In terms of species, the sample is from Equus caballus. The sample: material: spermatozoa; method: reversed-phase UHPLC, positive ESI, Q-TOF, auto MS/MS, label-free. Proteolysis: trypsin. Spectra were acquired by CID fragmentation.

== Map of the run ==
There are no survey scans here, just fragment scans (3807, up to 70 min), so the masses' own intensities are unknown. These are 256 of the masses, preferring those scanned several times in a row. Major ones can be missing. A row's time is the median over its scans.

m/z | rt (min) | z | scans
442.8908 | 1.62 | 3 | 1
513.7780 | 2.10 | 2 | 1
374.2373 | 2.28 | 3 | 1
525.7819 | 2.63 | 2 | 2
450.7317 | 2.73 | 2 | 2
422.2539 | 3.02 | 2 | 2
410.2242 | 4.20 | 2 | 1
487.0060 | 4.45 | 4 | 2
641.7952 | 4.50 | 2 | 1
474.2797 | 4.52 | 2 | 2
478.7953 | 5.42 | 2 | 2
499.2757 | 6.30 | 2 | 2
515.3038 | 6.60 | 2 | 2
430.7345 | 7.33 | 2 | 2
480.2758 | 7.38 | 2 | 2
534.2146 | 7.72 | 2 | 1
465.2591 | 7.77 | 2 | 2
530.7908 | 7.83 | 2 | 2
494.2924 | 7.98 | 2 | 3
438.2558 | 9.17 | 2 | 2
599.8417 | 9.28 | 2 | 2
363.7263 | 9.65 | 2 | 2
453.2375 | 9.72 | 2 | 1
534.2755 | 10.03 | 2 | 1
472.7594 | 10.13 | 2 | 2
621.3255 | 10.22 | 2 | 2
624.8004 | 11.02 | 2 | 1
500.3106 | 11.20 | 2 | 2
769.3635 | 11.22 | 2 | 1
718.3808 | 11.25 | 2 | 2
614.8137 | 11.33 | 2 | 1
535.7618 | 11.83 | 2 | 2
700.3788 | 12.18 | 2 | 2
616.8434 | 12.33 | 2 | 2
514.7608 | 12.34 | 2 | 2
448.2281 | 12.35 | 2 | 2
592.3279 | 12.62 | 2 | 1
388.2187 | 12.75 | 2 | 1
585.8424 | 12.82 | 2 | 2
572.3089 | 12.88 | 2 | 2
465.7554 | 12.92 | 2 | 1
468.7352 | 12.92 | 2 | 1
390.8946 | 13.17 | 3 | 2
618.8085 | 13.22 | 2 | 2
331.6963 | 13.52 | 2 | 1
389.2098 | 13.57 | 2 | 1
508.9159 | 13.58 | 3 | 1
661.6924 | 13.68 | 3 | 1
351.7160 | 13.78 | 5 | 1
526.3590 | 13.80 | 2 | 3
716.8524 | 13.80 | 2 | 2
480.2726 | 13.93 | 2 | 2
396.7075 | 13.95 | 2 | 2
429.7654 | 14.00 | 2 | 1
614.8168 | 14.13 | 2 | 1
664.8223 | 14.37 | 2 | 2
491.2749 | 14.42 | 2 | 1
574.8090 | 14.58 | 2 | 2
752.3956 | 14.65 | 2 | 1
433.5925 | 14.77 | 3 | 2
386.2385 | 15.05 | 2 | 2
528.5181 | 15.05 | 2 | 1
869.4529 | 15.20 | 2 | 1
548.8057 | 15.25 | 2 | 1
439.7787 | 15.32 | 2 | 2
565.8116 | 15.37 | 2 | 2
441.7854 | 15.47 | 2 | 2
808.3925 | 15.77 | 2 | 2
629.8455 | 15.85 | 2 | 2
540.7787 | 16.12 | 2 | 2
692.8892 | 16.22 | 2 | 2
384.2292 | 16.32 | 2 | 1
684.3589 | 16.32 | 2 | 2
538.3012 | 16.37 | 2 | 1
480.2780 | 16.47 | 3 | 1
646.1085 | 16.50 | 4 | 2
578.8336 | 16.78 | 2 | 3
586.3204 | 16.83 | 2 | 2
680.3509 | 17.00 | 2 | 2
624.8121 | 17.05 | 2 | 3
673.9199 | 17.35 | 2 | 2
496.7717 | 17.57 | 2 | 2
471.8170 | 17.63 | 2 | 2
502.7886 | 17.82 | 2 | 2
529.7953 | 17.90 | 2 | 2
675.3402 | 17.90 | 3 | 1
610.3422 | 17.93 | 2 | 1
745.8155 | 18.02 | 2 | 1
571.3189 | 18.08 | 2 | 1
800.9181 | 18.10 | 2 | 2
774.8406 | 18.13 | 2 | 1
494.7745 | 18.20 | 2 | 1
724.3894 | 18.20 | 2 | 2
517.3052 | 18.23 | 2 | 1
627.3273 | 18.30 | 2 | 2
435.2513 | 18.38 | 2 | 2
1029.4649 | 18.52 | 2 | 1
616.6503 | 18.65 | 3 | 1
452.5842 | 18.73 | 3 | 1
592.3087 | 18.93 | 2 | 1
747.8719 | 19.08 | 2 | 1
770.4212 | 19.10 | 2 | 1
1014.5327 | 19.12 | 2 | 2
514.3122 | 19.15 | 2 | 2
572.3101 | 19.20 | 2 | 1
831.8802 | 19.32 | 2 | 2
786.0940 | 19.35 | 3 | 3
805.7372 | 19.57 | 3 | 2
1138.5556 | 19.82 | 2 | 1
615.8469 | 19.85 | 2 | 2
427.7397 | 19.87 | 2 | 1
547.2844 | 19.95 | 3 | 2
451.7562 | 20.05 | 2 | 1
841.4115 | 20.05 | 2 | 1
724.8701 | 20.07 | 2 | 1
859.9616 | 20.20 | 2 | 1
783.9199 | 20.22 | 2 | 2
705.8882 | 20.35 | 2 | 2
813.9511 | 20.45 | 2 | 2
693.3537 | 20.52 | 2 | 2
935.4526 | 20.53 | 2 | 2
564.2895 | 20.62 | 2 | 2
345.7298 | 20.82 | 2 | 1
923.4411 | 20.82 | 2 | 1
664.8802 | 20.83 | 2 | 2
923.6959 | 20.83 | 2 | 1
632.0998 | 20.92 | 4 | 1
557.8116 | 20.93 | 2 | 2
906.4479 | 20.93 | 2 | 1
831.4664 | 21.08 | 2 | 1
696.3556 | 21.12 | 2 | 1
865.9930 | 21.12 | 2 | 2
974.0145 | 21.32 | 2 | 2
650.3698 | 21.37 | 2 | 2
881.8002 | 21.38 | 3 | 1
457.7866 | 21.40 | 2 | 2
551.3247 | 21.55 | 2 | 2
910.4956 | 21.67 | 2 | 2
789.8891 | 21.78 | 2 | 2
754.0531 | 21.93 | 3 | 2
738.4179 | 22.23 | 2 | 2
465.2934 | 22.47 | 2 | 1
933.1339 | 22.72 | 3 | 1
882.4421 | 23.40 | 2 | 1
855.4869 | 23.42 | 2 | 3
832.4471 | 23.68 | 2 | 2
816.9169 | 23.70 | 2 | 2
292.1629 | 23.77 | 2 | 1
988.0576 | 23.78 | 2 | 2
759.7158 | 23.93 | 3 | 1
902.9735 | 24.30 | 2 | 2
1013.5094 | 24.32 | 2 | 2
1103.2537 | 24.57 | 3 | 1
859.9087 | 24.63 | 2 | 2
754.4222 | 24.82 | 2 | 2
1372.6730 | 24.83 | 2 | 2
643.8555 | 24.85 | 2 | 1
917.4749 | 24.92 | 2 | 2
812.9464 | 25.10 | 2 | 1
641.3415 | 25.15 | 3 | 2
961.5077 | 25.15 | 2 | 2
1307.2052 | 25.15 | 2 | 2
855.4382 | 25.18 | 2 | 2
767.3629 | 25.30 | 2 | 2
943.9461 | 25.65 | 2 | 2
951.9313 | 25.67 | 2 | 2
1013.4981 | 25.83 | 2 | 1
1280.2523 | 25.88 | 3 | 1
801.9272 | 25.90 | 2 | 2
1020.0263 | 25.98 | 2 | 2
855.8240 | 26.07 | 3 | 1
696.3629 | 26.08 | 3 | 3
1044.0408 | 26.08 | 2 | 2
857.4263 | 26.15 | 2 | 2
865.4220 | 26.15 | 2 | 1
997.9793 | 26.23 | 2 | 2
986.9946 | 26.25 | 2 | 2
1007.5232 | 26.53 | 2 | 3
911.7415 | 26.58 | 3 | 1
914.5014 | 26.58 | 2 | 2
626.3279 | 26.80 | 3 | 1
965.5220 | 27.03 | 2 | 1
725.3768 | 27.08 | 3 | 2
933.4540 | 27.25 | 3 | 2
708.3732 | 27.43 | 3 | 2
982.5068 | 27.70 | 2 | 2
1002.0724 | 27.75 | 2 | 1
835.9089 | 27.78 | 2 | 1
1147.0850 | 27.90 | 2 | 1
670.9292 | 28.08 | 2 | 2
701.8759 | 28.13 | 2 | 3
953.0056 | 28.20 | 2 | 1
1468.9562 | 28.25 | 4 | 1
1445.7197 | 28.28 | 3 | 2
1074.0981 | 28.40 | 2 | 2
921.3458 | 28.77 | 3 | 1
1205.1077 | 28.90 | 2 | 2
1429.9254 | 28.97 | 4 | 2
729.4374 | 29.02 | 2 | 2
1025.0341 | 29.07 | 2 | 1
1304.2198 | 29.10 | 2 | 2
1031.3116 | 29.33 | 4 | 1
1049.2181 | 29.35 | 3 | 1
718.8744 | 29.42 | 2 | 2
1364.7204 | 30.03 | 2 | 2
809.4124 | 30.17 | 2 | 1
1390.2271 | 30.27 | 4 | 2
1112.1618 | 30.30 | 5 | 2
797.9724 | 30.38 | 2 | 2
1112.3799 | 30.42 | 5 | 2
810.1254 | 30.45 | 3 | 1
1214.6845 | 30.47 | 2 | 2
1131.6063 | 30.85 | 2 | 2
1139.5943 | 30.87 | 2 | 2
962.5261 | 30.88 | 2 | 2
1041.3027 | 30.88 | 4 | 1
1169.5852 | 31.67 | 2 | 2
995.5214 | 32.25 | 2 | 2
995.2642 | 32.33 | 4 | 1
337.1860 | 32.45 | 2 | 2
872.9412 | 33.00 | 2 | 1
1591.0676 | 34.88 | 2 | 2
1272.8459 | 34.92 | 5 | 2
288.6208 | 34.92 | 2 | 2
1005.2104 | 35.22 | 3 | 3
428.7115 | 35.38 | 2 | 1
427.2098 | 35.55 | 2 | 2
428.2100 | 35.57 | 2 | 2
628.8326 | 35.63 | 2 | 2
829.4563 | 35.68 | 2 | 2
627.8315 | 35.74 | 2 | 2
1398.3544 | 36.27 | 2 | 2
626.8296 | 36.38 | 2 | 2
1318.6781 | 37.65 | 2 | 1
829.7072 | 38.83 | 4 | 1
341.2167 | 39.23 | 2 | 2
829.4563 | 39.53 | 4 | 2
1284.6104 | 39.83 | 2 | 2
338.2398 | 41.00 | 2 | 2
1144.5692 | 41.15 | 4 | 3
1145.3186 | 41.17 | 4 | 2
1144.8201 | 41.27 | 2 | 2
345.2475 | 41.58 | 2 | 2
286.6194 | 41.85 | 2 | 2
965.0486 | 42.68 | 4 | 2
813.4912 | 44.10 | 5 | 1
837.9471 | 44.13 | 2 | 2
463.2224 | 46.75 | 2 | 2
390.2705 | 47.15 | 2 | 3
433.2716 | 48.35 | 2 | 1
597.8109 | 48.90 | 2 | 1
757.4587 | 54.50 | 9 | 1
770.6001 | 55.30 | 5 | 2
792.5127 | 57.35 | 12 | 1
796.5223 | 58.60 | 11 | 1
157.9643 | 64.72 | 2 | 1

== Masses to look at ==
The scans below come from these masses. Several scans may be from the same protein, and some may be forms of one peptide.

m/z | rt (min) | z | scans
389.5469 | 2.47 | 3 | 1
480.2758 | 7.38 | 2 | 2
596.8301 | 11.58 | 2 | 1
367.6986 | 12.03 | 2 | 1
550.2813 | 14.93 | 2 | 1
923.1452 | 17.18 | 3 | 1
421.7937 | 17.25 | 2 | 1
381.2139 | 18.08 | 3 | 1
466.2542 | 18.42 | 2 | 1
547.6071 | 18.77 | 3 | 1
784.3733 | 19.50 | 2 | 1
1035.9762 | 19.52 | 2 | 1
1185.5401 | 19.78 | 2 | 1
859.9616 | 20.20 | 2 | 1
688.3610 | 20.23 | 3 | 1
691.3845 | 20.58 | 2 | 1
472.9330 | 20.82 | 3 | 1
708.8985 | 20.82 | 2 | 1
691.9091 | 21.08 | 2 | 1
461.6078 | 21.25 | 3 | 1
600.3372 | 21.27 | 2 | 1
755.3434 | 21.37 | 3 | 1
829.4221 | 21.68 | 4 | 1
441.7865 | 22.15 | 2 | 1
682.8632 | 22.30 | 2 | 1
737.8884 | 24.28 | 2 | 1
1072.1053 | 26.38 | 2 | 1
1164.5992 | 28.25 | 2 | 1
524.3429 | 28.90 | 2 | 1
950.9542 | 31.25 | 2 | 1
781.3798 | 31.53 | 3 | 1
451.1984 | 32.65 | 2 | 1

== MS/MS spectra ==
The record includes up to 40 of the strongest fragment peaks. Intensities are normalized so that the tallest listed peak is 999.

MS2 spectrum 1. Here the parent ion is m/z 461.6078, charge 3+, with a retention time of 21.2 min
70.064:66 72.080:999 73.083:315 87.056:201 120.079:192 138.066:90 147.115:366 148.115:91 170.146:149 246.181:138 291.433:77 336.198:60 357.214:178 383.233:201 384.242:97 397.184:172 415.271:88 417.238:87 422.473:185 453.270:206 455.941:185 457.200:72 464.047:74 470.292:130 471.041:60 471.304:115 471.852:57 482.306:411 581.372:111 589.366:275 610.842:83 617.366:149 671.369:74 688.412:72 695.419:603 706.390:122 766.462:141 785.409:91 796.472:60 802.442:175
Possible peptides:
- KLDLFANVVHVK (99%)
Protein: Isocitrate dehydrogenase [NAD] subunit, mitochondrial (IDH3B, A0A3Q2IEM5)
Peak annotations:
| m/z | ion |
|---|---|
| 72.080 | Imm-V |
| 695.419 | y6 |
| 482.306 | y4 |
| 147.115 | y1 |
| 589.366 | a5 |
| 453.270 | b4-17 |
| 87.056 | Imm-N |
| 383.233 | y3 |
| 120.079 | Imm-F |
| 455.941 | precursor-17(3+) |
| 357.214 | b3 |
| 802.442 | b7 |
| 617.366 | b5 |
| 766.462 | y7 |
| 246.181 | y2 |
| 470.292 | b4 |
| 581.372 | y5 |
| 785.409 | b7-17 |
| 671.369 | b6-17 |
| 688.412 | b6 |
| 336.198 | b6-17(2+) |

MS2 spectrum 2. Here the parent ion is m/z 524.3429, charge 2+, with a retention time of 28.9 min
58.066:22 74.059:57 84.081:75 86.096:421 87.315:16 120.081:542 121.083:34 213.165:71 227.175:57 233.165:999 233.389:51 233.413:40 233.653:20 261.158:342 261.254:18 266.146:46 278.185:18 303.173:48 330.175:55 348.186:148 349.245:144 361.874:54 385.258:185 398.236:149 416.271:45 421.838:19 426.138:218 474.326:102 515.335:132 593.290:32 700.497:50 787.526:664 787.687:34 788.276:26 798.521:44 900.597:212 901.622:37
Possible peptides:
- FLSILLTLK (95%)
Protein: long-chain-fatty-acid--CoA ligase (ACSBG2, A0A3Q2H0M2)
Peak annotations:
| m/z | ion |
|---|---|
| 233.165 | a2 |
| 787.526 | y7 |
| 120.081 | Imm-F |
| 86.096 | Imm-L/I |
| 261.158 | b2 |
| 900.597 | y8 |
| 385.258 | y7-18(2+) |
| 348.186 | b3 |
| 515.335 | precursor-18(2+) |
| 474.326 | y4 |
| 84.081 | Imm-K-17 |
| 227.175 | int(IL) |
| 74.059 | Imm-T |
| 330.175 | b3-18 |
| 700.497 | y6 |
| 121.083 | Imm-F iso1 |

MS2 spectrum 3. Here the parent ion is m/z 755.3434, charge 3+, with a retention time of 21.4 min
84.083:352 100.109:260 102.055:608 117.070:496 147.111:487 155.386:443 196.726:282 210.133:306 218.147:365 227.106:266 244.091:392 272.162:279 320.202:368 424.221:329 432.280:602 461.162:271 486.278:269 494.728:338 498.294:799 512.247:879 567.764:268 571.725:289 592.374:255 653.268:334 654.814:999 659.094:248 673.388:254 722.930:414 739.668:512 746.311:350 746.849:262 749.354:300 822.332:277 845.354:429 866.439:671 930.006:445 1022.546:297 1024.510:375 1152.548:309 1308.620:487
Possible peptides: no peptide assigned

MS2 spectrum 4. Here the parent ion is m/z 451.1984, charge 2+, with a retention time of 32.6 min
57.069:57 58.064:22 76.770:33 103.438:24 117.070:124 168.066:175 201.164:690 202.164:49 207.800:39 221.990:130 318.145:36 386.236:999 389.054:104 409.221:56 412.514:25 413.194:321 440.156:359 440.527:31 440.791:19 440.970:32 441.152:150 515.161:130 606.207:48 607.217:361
Possible peptides: none found

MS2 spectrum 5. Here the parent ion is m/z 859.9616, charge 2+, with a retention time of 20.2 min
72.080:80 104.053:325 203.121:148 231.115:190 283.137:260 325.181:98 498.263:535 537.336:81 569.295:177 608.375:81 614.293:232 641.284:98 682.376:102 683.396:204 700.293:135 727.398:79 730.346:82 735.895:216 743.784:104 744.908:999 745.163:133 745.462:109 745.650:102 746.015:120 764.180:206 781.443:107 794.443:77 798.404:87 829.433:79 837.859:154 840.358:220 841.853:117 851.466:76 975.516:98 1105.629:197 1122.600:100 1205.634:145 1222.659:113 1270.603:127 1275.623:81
Possible peptides:
- MVPANTPVQVIAPPER (90%)
Protein: Actin related protein T3 (ACTRT3, A0A3Q2HJJ5)
Peak annotations:
| m/z | ion |
|---|---|
| 744.908 | y14(2+) |
| 498.263 | y4 |
| 104.053 | Imm-M |
| 283.137 | int(PAN) |
| 614.293 | b6 |
| 735.895 | y14-18(2+) |
| 1105.629 | y10 |
| 231.115 | b2 |
| 569.295 | y5 |
| 203.121 | a2 |
| 608.375 | int(PVQVIA) |
| 537.336 | int(PVQVI) |
| 72.080 | Imm-V |
| 794.443 | y15(2+) |

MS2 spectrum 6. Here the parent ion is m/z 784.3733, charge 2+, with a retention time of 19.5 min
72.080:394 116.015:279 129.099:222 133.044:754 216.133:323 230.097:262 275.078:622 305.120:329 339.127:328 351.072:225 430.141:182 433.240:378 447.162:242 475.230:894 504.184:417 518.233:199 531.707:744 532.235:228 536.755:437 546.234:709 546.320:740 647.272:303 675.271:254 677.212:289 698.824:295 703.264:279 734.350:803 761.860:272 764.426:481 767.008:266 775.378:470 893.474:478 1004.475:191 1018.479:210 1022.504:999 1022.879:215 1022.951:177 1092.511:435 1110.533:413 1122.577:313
Possible peptides:
- TAC[Carbamidomethyl]NVEEAFINTAK (90%)
Protein: a variant or close relative of RAB2A, member RAS oncogene family (RAB2A, A0A9L0T9H4)
Peak annotations:
| m/z | ion |
|---|---|
| 1022.504 | y9 |
| 546.320 | y5 |
| 546.234 | b5 |
| 764.426 | y7 |
| 893.474 | y8 |
| 775.378 | precursor-18(2+) |
| 72.080 | Imm-V |
| 433.240 | y4 |
| 305.120 | a3 |
| 647.272 | a6 |
| 675.271 | b6 |
| 447.162 | b4 |
| 518.233 | a5 |
| 430.141 | b4-17 |

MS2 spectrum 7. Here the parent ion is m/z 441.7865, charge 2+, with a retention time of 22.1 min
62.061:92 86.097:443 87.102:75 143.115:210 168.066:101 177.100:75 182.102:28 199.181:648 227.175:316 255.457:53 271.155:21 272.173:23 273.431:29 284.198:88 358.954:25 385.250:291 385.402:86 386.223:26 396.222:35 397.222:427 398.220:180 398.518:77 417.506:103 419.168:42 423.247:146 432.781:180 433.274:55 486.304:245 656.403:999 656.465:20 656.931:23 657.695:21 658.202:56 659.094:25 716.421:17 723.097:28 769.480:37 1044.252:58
Possible peptides:
- LIGITLPR (90%)
Protein: Rab-like protein 6 (RABL6, A0A9L0T886)
Peak annotations:
| m/z | ion |
|---|---|
| 656.403 | y6 |
| 199.181 | a2 |
| 86.097 | Imm-L/I |
| 227.175 | b2 |
| 385.250 | y3 |
| 486.304 | y4 |
| 432.781 | precursor-18(2+) |
| 284.198 | b3 |
| 433.274 | precursor-17(2+) |
| 769.480 | y7 |
| 272.173 | y2 |

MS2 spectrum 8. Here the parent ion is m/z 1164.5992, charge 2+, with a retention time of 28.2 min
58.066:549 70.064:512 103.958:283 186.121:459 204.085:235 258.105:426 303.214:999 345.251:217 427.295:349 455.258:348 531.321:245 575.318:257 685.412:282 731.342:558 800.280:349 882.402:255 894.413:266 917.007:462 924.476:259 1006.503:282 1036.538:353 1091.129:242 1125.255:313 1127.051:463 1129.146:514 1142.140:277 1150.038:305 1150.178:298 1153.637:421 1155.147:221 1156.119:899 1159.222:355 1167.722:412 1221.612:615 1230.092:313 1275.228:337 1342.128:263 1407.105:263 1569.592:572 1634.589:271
Possible peptides:
- NSFFSNIILAGGSTSFPGLDKR (90%)
Protein: Actin related protein T3 (ACTRT3, A0A3Q2HJJ5)
Peak annotations:
| m/z | ion |
|---|---|
| 303.214 | y2 |
| 1221.612 | b12 |
| 70.064 | Imm-P |
| 917.007 | y18(2+) |
| 1036.538 | b9 |
| 685.412 | y6 |
| 531.321 | y4 |

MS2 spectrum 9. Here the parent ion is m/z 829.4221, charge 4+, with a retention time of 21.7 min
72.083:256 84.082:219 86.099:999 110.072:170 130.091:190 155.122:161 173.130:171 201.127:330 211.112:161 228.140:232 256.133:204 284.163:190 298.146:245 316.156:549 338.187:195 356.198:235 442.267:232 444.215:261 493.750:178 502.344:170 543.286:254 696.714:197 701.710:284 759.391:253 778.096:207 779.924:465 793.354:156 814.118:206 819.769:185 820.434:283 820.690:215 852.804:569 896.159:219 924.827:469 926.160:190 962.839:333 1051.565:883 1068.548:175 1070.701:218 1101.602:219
Possible peptides:
- ISDINSEVQQVPLAESLKPEYREDIQASR (60%)
Protein: Sperm equatorial segment protein 1 (SPESP1, A0A3Q2HFA8), if the peptide is right
Peak annotations:
| m/z | ion |
|---|---|
| 86.099 | Imm-L/I |
| 1051.565 | y18(2+) |
| 852.804 | y22(3+) |
| 316.156 | b3 |
| 924.827 | y24(3+) |
| 962.839 | y25(3+) |
| 201.127 | b2 |
| 444.215 | int(INSE) |
| 72.083 | Imm-V |
| 543.286 | b5 |
| 298.146 | b3-18 |
| 356.198 | int(VQQ) |
| 228.140 | int(IN) |
| 84.082 | Imm-K-17 |
| 819.769 | y21(3+) |
| 173.130 | a2 |

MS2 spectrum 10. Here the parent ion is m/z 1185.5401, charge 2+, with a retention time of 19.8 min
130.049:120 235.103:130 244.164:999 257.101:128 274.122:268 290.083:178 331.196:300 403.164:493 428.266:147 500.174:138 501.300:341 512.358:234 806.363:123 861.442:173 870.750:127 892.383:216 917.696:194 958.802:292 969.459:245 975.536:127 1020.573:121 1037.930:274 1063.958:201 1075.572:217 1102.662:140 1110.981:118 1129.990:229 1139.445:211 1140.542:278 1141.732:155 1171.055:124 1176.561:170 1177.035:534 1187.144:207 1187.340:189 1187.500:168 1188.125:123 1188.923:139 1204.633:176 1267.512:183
Possible peptides:
- IC[Carbamidomethyl]ELC[Carbamidomethyl]SC[Carbamidomethyl]KDETLSC[Carbamidomethyl]IGLSPK (90%)
Protein: LRRC37A/B like protein 1 C-terminal domain-containing protein (LOC100063851, A0A9L0T5T2)
Peak annotations:
| m/z | ion |
|---|---|
| 244.164 | y2 |
| 1177.035 | precursor-17(2+) |
| 403.164 | b3 |
| 501.300 | y5 |
| 331.196 | y3 |
| 274.122 | b2 |
| 1075.572 | y10 |
| 1063.958 | b18(2+) |
| 1204.633 | y11 |
| 861.442 | y8 |

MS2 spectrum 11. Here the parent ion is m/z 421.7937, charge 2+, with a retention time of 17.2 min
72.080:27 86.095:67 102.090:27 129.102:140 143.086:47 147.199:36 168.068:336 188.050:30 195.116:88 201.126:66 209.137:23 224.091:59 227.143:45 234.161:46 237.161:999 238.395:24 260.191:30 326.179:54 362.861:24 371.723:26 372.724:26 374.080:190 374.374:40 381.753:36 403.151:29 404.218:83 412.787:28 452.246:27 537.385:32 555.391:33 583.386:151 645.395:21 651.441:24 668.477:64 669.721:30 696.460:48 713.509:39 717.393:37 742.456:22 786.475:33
Possible peptides: no reliable match

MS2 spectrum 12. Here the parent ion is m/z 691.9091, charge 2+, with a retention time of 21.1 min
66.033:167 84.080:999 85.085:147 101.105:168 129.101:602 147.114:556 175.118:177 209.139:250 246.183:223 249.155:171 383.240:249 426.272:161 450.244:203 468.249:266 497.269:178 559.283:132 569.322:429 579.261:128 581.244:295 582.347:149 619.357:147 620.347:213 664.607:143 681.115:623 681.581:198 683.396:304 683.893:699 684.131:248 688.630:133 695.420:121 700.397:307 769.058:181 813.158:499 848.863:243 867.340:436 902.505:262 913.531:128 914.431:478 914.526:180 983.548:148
Same neutral mass as scan 1, in a different charge state and at about the same time. Shared peaks include scan 1's y1, y2, y3 and y6.
Possible peptides:
- KLDLFANVVHVK (90%)
Protein: Isocitrate dehydrogenase [NAD] subunit, mitochondrial (IDH3B, A0A3Q2IEM5)
Peak annotations:
| m/z | ion |
|---|---|
| 84.080 | Imm-K-17 |
| 129.101 | y1-18 |
| 147.114 | y1 |
| 569.322 | b10(2+) |
| 683.396 | precursor-17(2+) |
| 383.240 | y3 |
| 246.183 | y2 |
| 450.244 | int(NVVH) |
| 101.105 | a1 |
| 983.548 | b9-17 |
| 619.357 | y11-17(2+) |
| 913.531 | y8 |
| 695.420 | y6 |

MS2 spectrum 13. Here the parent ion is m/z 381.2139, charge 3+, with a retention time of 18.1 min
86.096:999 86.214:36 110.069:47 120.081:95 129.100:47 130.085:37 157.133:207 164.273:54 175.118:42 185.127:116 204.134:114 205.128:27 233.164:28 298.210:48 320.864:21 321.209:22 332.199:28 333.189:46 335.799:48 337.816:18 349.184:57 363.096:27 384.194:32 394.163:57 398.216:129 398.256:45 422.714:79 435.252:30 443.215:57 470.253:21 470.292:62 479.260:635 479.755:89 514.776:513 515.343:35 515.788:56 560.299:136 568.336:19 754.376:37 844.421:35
Possible peptides:
- LALFHVEQGK (99%)
Protein: Isoaspartyl peptidase/L-asparaginase (ASRGL1, F6R089)
Peak annotations:
| m/z | ion |
|---|---|
| 86.096 | Imm-L/I |
| 479.260 | y8(2+) |
| 514.776 | y9(2+) |
| 157.133 | a2 |
| 560.299 | y5 |
| 398.216 | int(LFH) |
| 185.127 | b2 |
| 204.134 | y2 |
| 120.081 | Imm-F |
| 422.714 | y7(2+) |
| 349.184 | y6(2+) |
| 443.215 | y4-18 |
| 298.210 | b3 |
| 110.069 | Imm-H |
| 130.085 | y1-17 |
| 844.421 | y7 |
| 332.199 | y3 |
| 470.253 | y8-18(2+) |

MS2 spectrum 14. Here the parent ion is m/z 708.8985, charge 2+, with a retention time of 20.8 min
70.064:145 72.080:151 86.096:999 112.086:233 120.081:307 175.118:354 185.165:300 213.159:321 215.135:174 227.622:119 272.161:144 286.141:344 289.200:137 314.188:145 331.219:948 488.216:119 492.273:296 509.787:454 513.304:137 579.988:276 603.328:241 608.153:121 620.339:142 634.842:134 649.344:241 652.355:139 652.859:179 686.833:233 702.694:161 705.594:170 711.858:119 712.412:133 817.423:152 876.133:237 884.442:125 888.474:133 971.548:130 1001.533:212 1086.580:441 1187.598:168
Possible peptides:
- LVGEIAFQLDRR (70%)
- IVGEIAFQLDRR (25%)
Protein: Spermatogenesis and centriole associated 1 (SPATC1, A0A9L0TIY4)
Peak annotations (first sequence):
| m/z | ion |
|---|---|
| 86.096 | Imm-L/I |
| 331.219 | y2 |
| 509.787 | y8(2+) |
| 1086.580 | b10 |
| 175.118 | y1 |
| 286.141 | int(VGE) |
| 213.159 | b2 |
| 120.081 | Imm-F |
| 185.165 | a2 |
| 112.086 | Imm-R-17 |
| 652.859 | y11(2+) iso1 |
| 1187.598 | y10-17 |
| 817.423 | y6-17 |
| 72.080 | Imm-V |
| 314.188 | y2-17 |
| 652.355 | y11(2+) |
| 888.474 | y7-17 |
| 971.548 | b9 |

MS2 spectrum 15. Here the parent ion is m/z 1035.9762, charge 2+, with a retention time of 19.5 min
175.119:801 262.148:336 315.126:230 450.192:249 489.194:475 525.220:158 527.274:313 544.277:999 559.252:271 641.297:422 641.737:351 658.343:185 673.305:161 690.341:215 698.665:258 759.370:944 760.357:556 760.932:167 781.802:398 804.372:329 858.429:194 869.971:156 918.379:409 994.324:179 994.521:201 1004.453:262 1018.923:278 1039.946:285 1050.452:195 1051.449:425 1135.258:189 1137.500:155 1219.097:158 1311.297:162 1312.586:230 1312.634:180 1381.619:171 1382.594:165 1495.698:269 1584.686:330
Possible peptides:
- VYADQLNMDYVTNGPQSR (90%)
Protein: A-kinase anchoring protein 4 (AKAP4, F6Y5Z4)
Peak annotations:
| m/z | ion |
|---|---|
| 544.277 | y5 |
| 759.370 | y7 |
| 175.119 | y1 |
| 641.297 | y6-17 |
| 918.379 | b8-17 |
| 262.148 | y2 |
| 1584.686 | b14 |
| 804.372 | b7 |
| 559.252 | b5-18 |
| 315.126 | int(ADQ) |
| 1312.586 | b11 |
| 690.341 | b6 |
| 1050.452 | b9 |
| 858.429 | y8 |
| 1381.619 | y12 |
| 673.305 | b6-17 |

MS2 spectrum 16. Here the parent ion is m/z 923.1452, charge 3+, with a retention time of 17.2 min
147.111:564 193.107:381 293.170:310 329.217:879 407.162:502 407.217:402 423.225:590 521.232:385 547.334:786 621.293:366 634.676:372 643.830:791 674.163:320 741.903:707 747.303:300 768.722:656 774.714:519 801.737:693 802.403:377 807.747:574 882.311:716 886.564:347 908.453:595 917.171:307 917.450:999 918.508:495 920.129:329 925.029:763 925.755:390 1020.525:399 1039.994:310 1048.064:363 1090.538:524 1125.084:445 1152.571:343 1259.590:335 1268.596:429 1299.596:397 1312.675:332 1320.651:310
Possible peptides:
- [Gln->pyro-Glu]-QGTHITVVSHSRPVGHC[Carbamidomethyl]LEAATVLSK (90%)
Protein: Pyruvate dehydrogenase E1 component subunit beta (PDHB, A0A9L0THY9)
Peak annotations:
| m/z | ion |
|---|---|
| 917.450 | precursor-17(3+) |
| 329.217 | y3-18 |
| 643.830 | b12(2+) |
| 547.334 | y5 |
| 741.903 | b14(2+) |
| 147.111 | y1 |
| 407.162 | b4 |
| 1268.596 | y12-17 |
| 802.403 | b8-17 |
| 621.293 | b6 |
| 1152.571 | b22-18(2+) |
| 1039.994 | b19(2+) |

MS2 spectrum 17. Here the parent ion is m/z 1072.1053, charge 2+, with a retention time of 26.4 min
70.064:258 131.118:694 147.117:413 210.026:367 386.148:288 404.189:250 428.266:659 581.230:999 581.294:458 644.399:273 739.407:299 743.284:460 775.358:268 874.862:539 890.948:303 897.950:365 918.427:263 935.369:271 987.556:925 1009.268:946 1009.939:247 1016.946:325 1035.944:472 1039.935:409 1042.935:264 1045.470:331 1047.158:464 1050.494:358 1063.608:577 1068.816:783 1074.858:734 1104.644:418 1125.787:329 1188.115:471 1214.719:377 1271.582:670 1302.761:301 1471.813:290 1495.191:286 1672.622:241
Possible peptides:
- GTLVSTLQEVKPTTFLGVPR (60%)
Protein: long-chain-fatty-acid--CoA ligase (ACSBG2, A0A3Q2H0M2), if the peptide is right
Peak annotations:
| m/z | ion |
|---|---|
| 987.556 | y9 |
| 428.266 | y4 |
| 1063.608 | precursor-17(2+) |
| 1214.719 | y11 |
| 1471.813 | y13 |
| 70.064 | Imm-P |

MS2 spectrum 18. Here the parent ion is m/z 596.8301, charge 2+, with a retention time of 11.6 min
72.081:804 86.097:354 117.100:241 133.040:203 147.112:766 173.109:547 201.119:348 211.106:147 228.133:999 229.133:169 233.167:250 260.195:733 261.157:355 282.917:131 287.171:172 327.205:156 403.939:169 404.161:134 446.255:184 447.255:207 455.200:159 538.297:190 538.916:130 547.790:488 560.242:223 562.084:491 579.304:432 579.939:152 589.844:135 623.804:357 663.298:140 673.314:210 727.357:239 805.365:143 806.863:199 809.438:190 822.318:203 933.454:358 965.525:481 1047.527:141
Possible peptides:
- VQVEYKGEIK (99%)
Protein: Heat shock-related 70 kDa protein 2 (HSPA2, A0A3Q2HZW1)
Peak annotations:
| m/z | ion |
|---|---|
| 228.133 | b2 |
| 72.081 | Imm-V |
| 147.112 | y1 |
| 260.195 | y2 |
| 965.525 | y8 |
| 933.454 | b8 |
| 86.097 | Imm-L/I |
| 538.297 | y9-18(2+) |
| 446.255 | y4 |
| 327.205 | b3 |
| 211.106 | b2-17 |

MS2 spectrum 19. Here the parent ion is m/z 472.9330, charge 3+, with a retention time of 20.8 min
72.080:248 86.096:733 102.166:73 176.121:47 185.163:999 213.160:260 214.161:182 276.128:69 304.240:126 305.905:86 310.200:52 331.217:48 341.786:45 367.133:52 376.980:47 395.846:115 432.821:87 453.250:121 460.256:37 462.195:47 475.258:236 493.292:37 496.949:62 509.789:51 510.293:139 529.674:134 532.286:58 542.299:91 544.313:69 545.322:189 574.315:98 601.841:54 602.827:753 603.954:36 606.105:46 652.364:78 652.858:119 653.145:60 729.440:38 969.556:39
Possible peptides:
- LVGEIAFQLDRR (70%)
- IVGEIAFQLDRR (25%)
Protein: Spermatogenesis and centriole associated 1 (SPATC1, A0A9L0TIY4)
Peak annotations (first sequence):
| m/z | ion |
|---|---|
| 185.163 | a2 |
| 602.827 | y10(2+) |
| 86.096 | Imm-L/I |
| 213.160 | b2 |
| 72.080 | Imm-V |
| 453.250 | y7(2+) |
| 574.315 | y9(2+) |
| 542.299 | y4-17 |
| 652.364 | y11(2+) |
| 509.789 | y8(2+) |
| 331.217 | y2 |
| 460.256 | int(IAFQ) |

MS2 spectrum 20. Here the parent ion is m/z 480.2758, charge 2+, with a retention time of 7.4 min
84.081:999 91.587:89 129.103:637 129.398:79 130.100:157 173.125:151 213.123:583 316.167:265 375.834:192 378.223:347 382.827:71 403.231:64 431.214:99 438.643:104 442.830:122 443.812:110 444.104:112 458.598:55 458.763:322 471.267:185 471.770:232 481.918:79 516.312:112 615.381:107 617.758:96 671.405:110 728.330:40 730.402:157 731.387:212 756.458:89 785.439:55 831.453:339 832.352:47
Possible peptides:
- KTDVIIDR (99%)
Protein: Chromosome 1 C15orf48 homolog (A0A9R1SP88)
Peak annotations:
| m/z | ion |
|---|---|
| 84.081 | Imm-K-17 |
| 213.123 | b2-17 |
| 831.453 | y7 |
| 471.770 | precursor-17(2+) |
| 730.402 | y6 |
| 516.312 | y4 |
| 615.381 | y5 |
| 403.231 | y3 |
| 785.439 | b7 |

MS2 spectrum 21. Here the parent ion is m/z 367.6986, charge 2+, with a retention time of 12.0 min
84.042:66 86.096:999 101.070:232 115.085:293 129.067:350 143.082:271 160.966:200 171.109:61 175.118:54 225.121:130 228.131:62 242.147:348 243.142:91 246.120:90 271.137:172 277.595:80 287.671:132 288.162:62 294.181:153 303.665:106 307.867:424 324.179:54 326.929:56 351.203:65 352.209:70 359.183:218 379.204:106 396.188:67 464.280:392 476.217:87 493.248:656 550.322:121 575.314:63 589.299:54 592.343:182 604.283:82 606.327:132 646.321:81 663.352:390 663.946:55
Possible peptides:
- AGLNGFR (99%)
Protein: Sperm acrosome associated 5 (LOC100061578, F6YP75)
Peak annotations:
| m/z | ion |
|---|---|
| 86.096 | Imm-L/I |
| 493.248 | y4 |
| 663.352 | y6 |
| 129.067 | b2 |
| 242.147 | b3 |
| 101.070 | a2 |
| 359.183 | precursor-17(2+) |
| 606.327 | y5 |
| 303.665 | y5(2+) |
| 379.204 | y3 |
| 476.217 | y4-17 |
| 646.321 | y6-17 |
| 396.188 | b5-17 |
| 228.131 | int(LN) |
| 175.118 | y1 |
| 589.299 | y5-17 |

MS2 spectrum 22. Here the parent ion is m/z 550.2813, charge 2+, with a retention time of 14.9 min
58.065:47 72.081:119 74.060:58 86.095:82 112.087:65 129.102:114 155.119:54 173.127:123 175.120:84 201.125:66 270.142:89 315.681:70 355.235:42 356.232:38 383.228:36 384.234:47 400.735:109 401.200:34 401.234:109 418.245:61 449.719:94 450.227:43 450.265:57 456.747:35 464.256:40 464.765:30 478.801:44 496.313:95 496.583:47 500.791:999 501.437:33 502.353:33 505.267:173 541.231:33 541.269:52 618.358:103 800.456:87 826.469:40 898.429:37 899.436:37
Possible peptides: no confident match

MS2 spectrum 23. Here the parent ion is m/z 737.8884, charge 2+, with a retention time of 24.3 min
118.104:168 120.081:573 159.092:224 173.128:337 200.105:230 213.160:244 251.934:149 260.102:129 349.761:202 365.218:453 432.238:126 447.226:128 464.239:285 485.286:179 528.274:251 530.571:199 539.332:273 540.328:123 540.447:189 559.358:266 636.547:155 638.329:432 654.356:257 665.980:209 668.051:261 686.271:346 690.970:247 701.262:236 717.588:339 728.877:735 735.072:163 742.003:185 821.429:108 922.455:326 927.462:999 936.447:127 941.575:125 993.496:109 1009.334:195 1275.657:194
Possible peptides:
- SIFTVC[Carbamidomethyl]LDAPVPR (90%)
Protein: Carnitine O-acetyltransferase (CRAT, A0A9L0RUL7)
Peak annotations:
| m/z | ion |
|---|---|
| 927.462 | y8 |
| 728.877 | precursor-18(2+) |
| 120.081 | Imm-F |
| 365.218 | int(APVP) |
| 173.128 | a2 |
| 464.239 | y8(2+) |
| 539.332 | y5 |
| 654.356 | y6 |
| 936.447 | b8 |
| 821.429 | b7 |

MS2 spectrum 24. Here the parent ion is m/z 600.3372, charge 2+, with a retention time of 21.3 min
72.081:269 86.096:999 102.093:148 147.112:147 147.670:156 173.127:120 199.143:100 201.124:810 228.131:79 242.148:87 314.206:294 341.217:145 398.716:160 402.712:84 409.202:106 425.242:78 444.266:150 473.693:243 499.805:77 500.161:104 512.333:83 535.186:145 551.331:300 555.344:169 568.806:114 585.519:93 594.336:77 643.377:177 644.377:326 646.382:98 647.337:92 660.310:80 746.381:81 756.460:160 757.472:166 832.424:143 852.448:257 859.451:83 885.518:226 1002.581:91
Possible peptides:
- LNLITVHFDK (99%)
Protein: Coiled-coil domain containing 63 (CCDC63, F6XGI5)
Peak annotations:
| m/z | ion |
|---|---|
| 86.096 | Imm-L/I |
| 314.206 | int(ITV) |
| 72.081 | Imm-V |
| 555.344 | b5 |
| 147.112 | y1 |
| 341.217 | b3 |
| 409.202 | y3 |
| 859.451 | y7 |
| 746.381 | y6 |
| 228.131 | b2 |

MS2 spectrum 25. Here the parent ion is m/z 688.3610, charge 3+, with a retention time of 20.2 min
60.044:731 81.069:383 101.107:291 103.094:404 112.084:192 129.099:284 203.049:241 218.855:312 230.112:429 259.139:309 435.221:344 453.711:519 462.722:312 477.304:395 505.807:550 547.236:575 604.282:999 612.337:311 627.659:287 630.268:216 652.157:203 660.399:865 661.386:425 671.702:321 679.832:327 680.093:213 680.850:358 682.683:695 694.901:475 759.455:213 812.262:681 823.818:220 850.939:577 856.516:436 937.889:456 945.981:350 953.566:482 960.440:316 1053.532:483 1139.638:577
Possible peptides:
- C[Carbamidomethyl]DLHRLEEGPPVTAVLTR (90%)
Protein: Pyruvate dehydrogenase E1 component subunit alpha (PDHA2, A0A5F5PZG6)
Peak annotations:
| m/z | ion |
|---|---|
| 604.282 | b10(2+) |
| 660.399 | y6 |
| 682.683 | precursor-17(3+) |
| 1139.638 | y11 |
| 547.236 | b9-17(2+) |
| 505.807 | y10(2+) |
| 453.711 | b7-18(2+) |
| 953.566 | y9 |
| 856.516 | y8 |
| 462.722 | b7(2+) |
| 259.139 | y2-17 |

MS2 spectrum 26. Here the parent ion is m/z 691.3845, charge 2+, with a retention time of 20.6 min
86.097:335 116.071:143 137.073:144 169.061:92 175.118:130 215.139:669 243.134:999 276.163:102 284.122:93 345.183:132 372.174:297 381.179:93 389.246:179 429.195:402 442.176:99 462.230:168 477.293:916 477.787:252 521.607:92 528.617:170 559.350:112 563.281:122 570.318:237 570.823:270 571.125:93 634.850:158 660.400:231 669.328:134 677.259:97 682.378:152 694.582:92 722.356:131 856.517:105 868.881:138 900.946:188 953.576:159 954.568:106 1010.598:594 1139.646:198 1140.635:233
Against scan 25, this peptide measures about 681.31 Da lighter. The peaks in common include that scan's y6, y8, y9 and y11.
Possible peptides:
- LEEGPPVTAVLTR (99%)
Protein: Pyruvate dehydrogenase E1 component subunit alpha (PDHA2, A0A5F5PZG6)
Peak annotations:
| m/z | ion |
|---|---|
| 243.134 | b2 |
| 477.293 | y9(2+) |
| 215.139 | a2 |
| 1010.598 | y10 |
| 429.195 | b4 |
| 86.097 | Imm-L/I |
| 372.174 | b3 |
| 570.823 | y11(2+) iso1 |
| 570.318 | y11(2+) |
| 660.400 | y6 |
| 1139.646 | y11 |
| 389.246 | y3 |
| 953.576 | y9 |
| 634.850 | y12(2+) |
| 682.378 | precursor-18(2+) |
| 722.356 | b7 |
| 175.118 | y1 |
| 559.350 | y5 |
| 856.517 | y8 |
| 276.163 | y2 |
| 284.122 | int(EGP) |

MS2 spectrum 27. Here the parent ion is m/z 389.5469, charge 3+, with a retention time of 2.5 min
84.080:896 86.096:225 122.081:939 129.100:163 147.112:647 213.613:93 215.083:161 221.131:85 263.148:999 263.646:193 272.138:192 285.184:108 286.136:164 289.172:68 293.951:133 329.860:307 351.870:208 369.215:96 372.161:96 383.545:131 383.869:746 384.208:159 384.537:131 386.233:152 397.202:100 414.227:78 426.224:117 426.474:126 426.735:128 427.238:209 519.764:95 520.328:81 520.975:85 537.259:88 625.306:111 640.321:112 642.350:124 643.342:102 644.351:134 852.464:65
Possible peptides:
- KGEVIDVHNR (99%)
Protein: Golgi associated RAB2B interactor family member 3 (GARIN3, A0A9L0SY79)
Peak annotations:
| m/z | ion |
|---|---|
| 263.148 | y4(2+) |
| 84.080 | Imm-K-17 |
| 383.869 | precursor-17(3+) |
| 86.096 | Imm-L/I |
| 272.138 | y2-17 |
| 286.136 | int(GEV) |
| 383.545 | precursor-18(3+) |
| 426.735 | y7(2+) |
| 642.350 | b6 |
| 426.224 | y3 |
| 640.321 | y5 |
| 397.202 | b4-17 |
| 519.764 | y9(2+) |
| 213.613 | y3(2+) |
| 414.227 | b4 |
| 852.464 | y7 |

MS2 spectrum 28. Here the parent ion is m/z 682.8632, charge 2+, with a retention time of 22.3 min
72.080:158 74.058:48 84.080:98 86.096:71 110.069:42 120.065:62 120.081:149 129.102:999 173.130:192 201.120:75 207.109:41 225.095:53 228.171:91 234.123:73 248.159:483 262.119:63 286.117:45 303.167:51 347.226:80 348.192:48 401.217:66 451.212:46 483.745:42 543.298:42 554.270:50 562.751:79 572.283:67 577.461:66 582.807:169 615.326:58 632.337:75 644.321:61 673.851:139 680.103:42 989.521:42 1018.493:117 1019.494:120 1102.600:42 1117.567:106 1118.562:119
Possible peptides:
- KVDHYLTPYTK (60%)
Protein: RNA-directed DNA polymerase (A0A3Q2HUS6), if the peptide is right
Peak annotations:
| m/z | ion |
|---|---|
| 129.102 | y1-18 |
| 248.159 | y2 |
| 72.080 | Imm-V |
| 673.851 | precursor-18(2+) |
| 1118.562 | b9 iso1 |
| 1117.567 | b9 |
| 84.080 | Imm-K-17 |
| 228.171 | b2 |
| 86.096 | Imm-L/I |
| 110.069 | Imm-H |

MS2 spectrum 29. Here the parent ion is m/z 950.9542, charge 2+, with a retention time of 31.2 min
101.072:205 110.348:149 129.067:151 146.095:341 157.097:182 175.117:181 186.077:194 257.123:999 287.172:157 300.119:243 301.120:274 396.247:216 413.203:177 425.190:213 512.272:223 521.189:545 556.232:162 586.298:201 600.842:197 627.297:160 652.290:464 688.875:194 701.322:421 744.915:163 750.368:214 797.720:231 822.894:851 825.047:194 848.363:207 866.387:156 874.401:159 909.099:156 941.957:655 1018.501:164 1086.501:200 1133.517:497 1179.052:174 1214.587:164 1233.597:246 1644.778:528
Possible peptides:
- QQPSDLVDFAVDYFTR (90%)
Protein: cAMP-dependent protein kinase type II-alpha regulatory subunit (PRKAR2A, A0A3Q2GUY5)
Peak annotations:
| m/z | ion |
|---|---|
| 257.123 | b2 |
| 822.894 | y14(2+) |
| 941.957 | precursor-18(2+) |
| 1644.778 | y14 |
| 1133.517 | y9 |
| 652.290 | b6-17 |
| 701.322 | y5 |
| 300.119 | int(PSD) |
| 512.272 | int(PSDLV) |
| 750.368 | b7-18 |
| 101.072 | a1 |
| 586.298 | y4 |
| 175.117 | y1 |
| 413.203 | int(PSDL) |
| 1018.501 | y8 |
| 1214.587 | y10-18 |
| 556.232 | b5 |
| 627.297 | int(PSDLVD) |
| 866.387 | b8-17 |

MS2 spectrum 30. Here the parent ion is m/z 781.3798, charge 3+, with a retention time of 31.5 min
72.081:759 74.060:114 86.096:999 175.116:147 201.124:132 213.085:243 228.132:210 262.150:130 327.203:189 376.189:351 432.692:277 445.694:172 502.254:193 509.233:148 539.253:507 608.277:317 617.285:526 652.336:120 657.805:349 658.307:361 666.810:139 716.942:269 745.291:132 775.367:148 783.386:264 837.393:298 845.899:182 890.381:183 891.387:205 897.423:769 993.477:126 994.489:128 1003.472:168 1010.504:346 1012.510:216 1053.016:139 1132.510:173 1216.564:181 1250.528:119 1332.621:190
Possible peptides:
- RSSSEIDDIETVINMLYNSR (99%)
Protein: Sperm equatorial segment protein 1 (SPESP1, A0A3Q2HFA8)
Peak annotations:
| m/z | ion |
|---|---|
| 86.096 | Imm-L/I |
| 897.423 | y7 |
| 72.081 | Imm-V |
| 617.285 | b11(2+) |
| 539.253 | y4 |
| 658.307 | b12-17(2+) |
| 376.189 | y3 |
| 657.805 | b12-18(2+) |
| 1010.504 | y8 |
| 608.277 | b11-18(2+) |
| 837.393 | b15-17(2+) |
| 783.386 | y6 |
| 228.132 | int(IN) |
| 891.387 | b8 iso1 |
| 1332.621 | b12 |
| 327.203 | int(VIN) |
| 890.381 | b8 |
| 845.899 | b15(2+) |
| 1132.510 | b10 |
| 445.694 | b8(2+) |
| 1003.472 | b9 |
| 775.367 | b7 |
| 175.116 | y1 |
| 666.810 | b12(2+) |
| 201.124 | int(TV) |
| 262.150 | y2 |
| 994.489 | y8-17 iso1 |
| 993.477 | y8-17 |
| 652.336 | y5 |
| 74.060 | Imm-T |

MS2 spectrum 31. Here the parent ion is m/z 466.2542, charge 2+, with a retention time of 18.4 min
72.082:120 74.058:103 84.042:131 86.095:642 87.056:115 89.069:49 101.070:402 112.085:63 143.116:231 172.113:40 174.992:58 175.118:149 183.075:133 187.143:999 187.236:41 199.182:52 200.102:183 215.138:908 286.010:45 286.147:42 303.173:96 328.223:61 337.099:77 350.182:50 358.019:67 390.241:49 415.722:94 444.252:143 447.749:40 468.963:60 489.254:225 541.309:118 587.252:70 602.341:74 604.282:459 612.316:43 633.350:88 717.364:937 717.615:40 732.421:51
Possible peptides:
- TLIDWQR (99%)
Protein: F-actin-capping protein subunit alpha (LOC111773936, A0A3Q2HB92)
Peak annotations:
| m/z | ion |
|---|---|
| 187.143 | a2 |
| 717.364 | y5 |
| 215.138 | b2 |
| 86.095 | Imm-L/I |
| 604.282 | y4 |
| 101.070 | Imm-Q |
| 489.254 | y3 |
| 175.118 | y1 |
| 74.058 | Imm-T |
| 303.173 | y2 |
| 415.722 | y6(2+) |
| 587.252 | y4-17 |
| 112.085 | Imm-R-17 |
| 328.223 | b3 |
| 350.182 | y5-18(2+) |
| 286.147 | y2-17 |

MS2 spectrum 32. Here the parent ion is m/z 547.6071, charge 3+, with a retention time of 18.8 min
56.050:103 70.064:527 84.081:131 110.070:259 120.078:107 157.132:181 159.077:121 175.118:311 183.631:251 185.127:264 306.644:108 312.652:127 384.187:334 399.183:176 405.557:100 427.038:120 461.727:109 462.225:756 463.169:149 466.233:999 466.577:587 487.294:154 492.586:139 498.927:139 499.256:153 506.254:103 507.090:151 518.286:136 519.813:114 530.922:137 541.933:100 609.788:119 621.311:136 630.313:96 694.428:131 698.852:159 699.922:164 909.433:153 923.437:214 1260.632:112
Possible peptides:
- FPHFTHENLLETR (90%)
Protein: Sodium/potassium-transporting ATPase subunit alpha (ATP1A4, A0A9L0QX34)
Peak annotations:
| m/z | ion |
|---|---|
| 466.233 | y11(3+) |
| 70.064 | Imm-P |
| 384.187 | b6(2+) |
| 175.118 | y1 |
| 110.070 | Imm-H |
| 698.852 | y11(2+) |
| 621.311 | y10-18(2+) |
| 518.286 | y4 |
| 306.644 | b5-18(2+) |
| 120.078 | Imm-F |
| 506.254 | y8(2+) |
| 541.933 | precursor-17(3+) |
| 630.313 | b5 |

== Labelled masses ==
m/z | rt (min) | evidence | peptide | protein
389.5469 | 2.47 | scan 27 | KGEVIDVHNR | GARIN3
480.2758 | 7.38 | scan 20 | KTDVIIDR | Chromosome 1 C15orf48 homolog (A0A9R1SP88)
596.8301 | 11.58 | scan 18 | VQVEYKGEIK | HSPA2
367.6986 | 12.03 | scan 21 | AGLNGFR | Sperm acrosome associated 5 (F6YP75)
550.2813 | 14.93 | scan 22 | unknown | -
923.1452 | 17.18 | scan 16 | [Gln->pyro-Glu]-QGTHITVVSHSRPVGHC[Carbamidomethyl]LEAATVLSK | PDHB
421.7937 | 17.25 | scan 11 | unknown | -
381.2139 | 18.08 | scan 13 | LALFHVEQGK | ASRGL1
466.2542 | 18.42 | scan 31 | TLIDWQR | F-actin-capping protein subunit alpha (A0A3Q2HB92)
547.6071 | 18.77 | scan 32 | FPHFTHENLLETR | ATP1A4
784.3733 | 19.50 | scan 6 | TAC[Carbamidomethyl]NVEEAFINTAK | a variant or close relative of RAB2A
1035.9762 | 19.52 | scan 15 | VYADQLNMDYVTNGPQSR | AKAP4
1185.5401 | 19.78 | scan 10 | IC[Carbamidomethyl]ELC[Carbamidomethyl]SC[Carbamidomethyl]KDETLSC[Carbamidomethyl]IGLSPK | LRRC37A/B like protein 1 C-terminal domain-containing protein (A0A9L0T5T2)
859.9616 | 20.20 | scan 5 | MVPANTPVQVIAPPER | ACTRT3
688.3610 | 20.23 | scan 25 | C[Carbamidomethyl]DLHRLEEGPPVTAVLTR | PDHA2
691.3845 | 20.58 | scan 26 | LEEGPPVTAVLTR | PDHA2
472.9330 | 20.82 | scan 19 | LVGEIAFQLDRR (I or L uncertain) | SPATC1
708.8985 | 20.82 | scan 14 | LVGEIAFQLDRR (I or L uncertain) | SPATC1
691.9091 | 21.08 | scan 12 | KLDLFANVVHVK | IDH3B
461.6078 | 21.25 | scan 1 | KLDLFANVVHVK | IDH3B
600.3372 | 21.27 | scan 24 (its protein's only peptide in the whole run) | LNLITVHFDK | CCDC63 (rests on one peptide)
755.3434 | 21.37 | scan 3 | unknown | -
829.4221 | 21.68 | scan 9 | ISDINSEVQQVPLAESLKPEYREDIQASR (uncertain) | SPESP1, if the peptide is right
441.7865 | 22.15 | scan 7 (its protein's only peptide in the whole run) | LIGITLPR | RABL6 (rests on one peptide)
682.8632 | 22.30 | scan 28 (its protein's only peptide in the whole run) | KVDHYLTPYTK (uncertain) | RNA-directed DNA polymerase (A0A3Q2HUS6), if the peptide is right (rests on one peptide)
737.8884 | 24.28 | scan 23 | SIFTVC[Carbamidomethyl]LDAPVPR | CRAT
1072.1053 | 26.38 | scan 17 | GTLVSTLQEVKPTTFLGVPR (uncertain) | ACSBG2, if the peptide is right
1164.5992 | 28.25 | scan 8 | NSFFSNIILAGGSTSFPGLDKR | ACTRT3
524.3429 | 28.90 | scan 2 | FLSILLTLK | ACSBG2
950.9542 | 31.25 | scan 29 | QQPSDLVDFAVDYFTR | PRKAR2A
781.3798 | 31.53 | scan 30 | RSSSEIDDIETVINMLYNSR | SPESP1
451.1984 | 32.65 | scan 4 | unknown | -

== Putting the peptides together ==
- Scans 5 and 8: 2 peptides of Actin related protein T3 (ACTRT3, A0A3Q2HJJ5). These scans cover residues 288-309 and 317-332 of its 372 residues.
- Scans 25 and 26: 2 peptides of Pyruvate dehydrogenase E1 component subunit alpha (PDHA2, A0A5F5PZG6). These scans cover residues 90-107 of its 439 residues.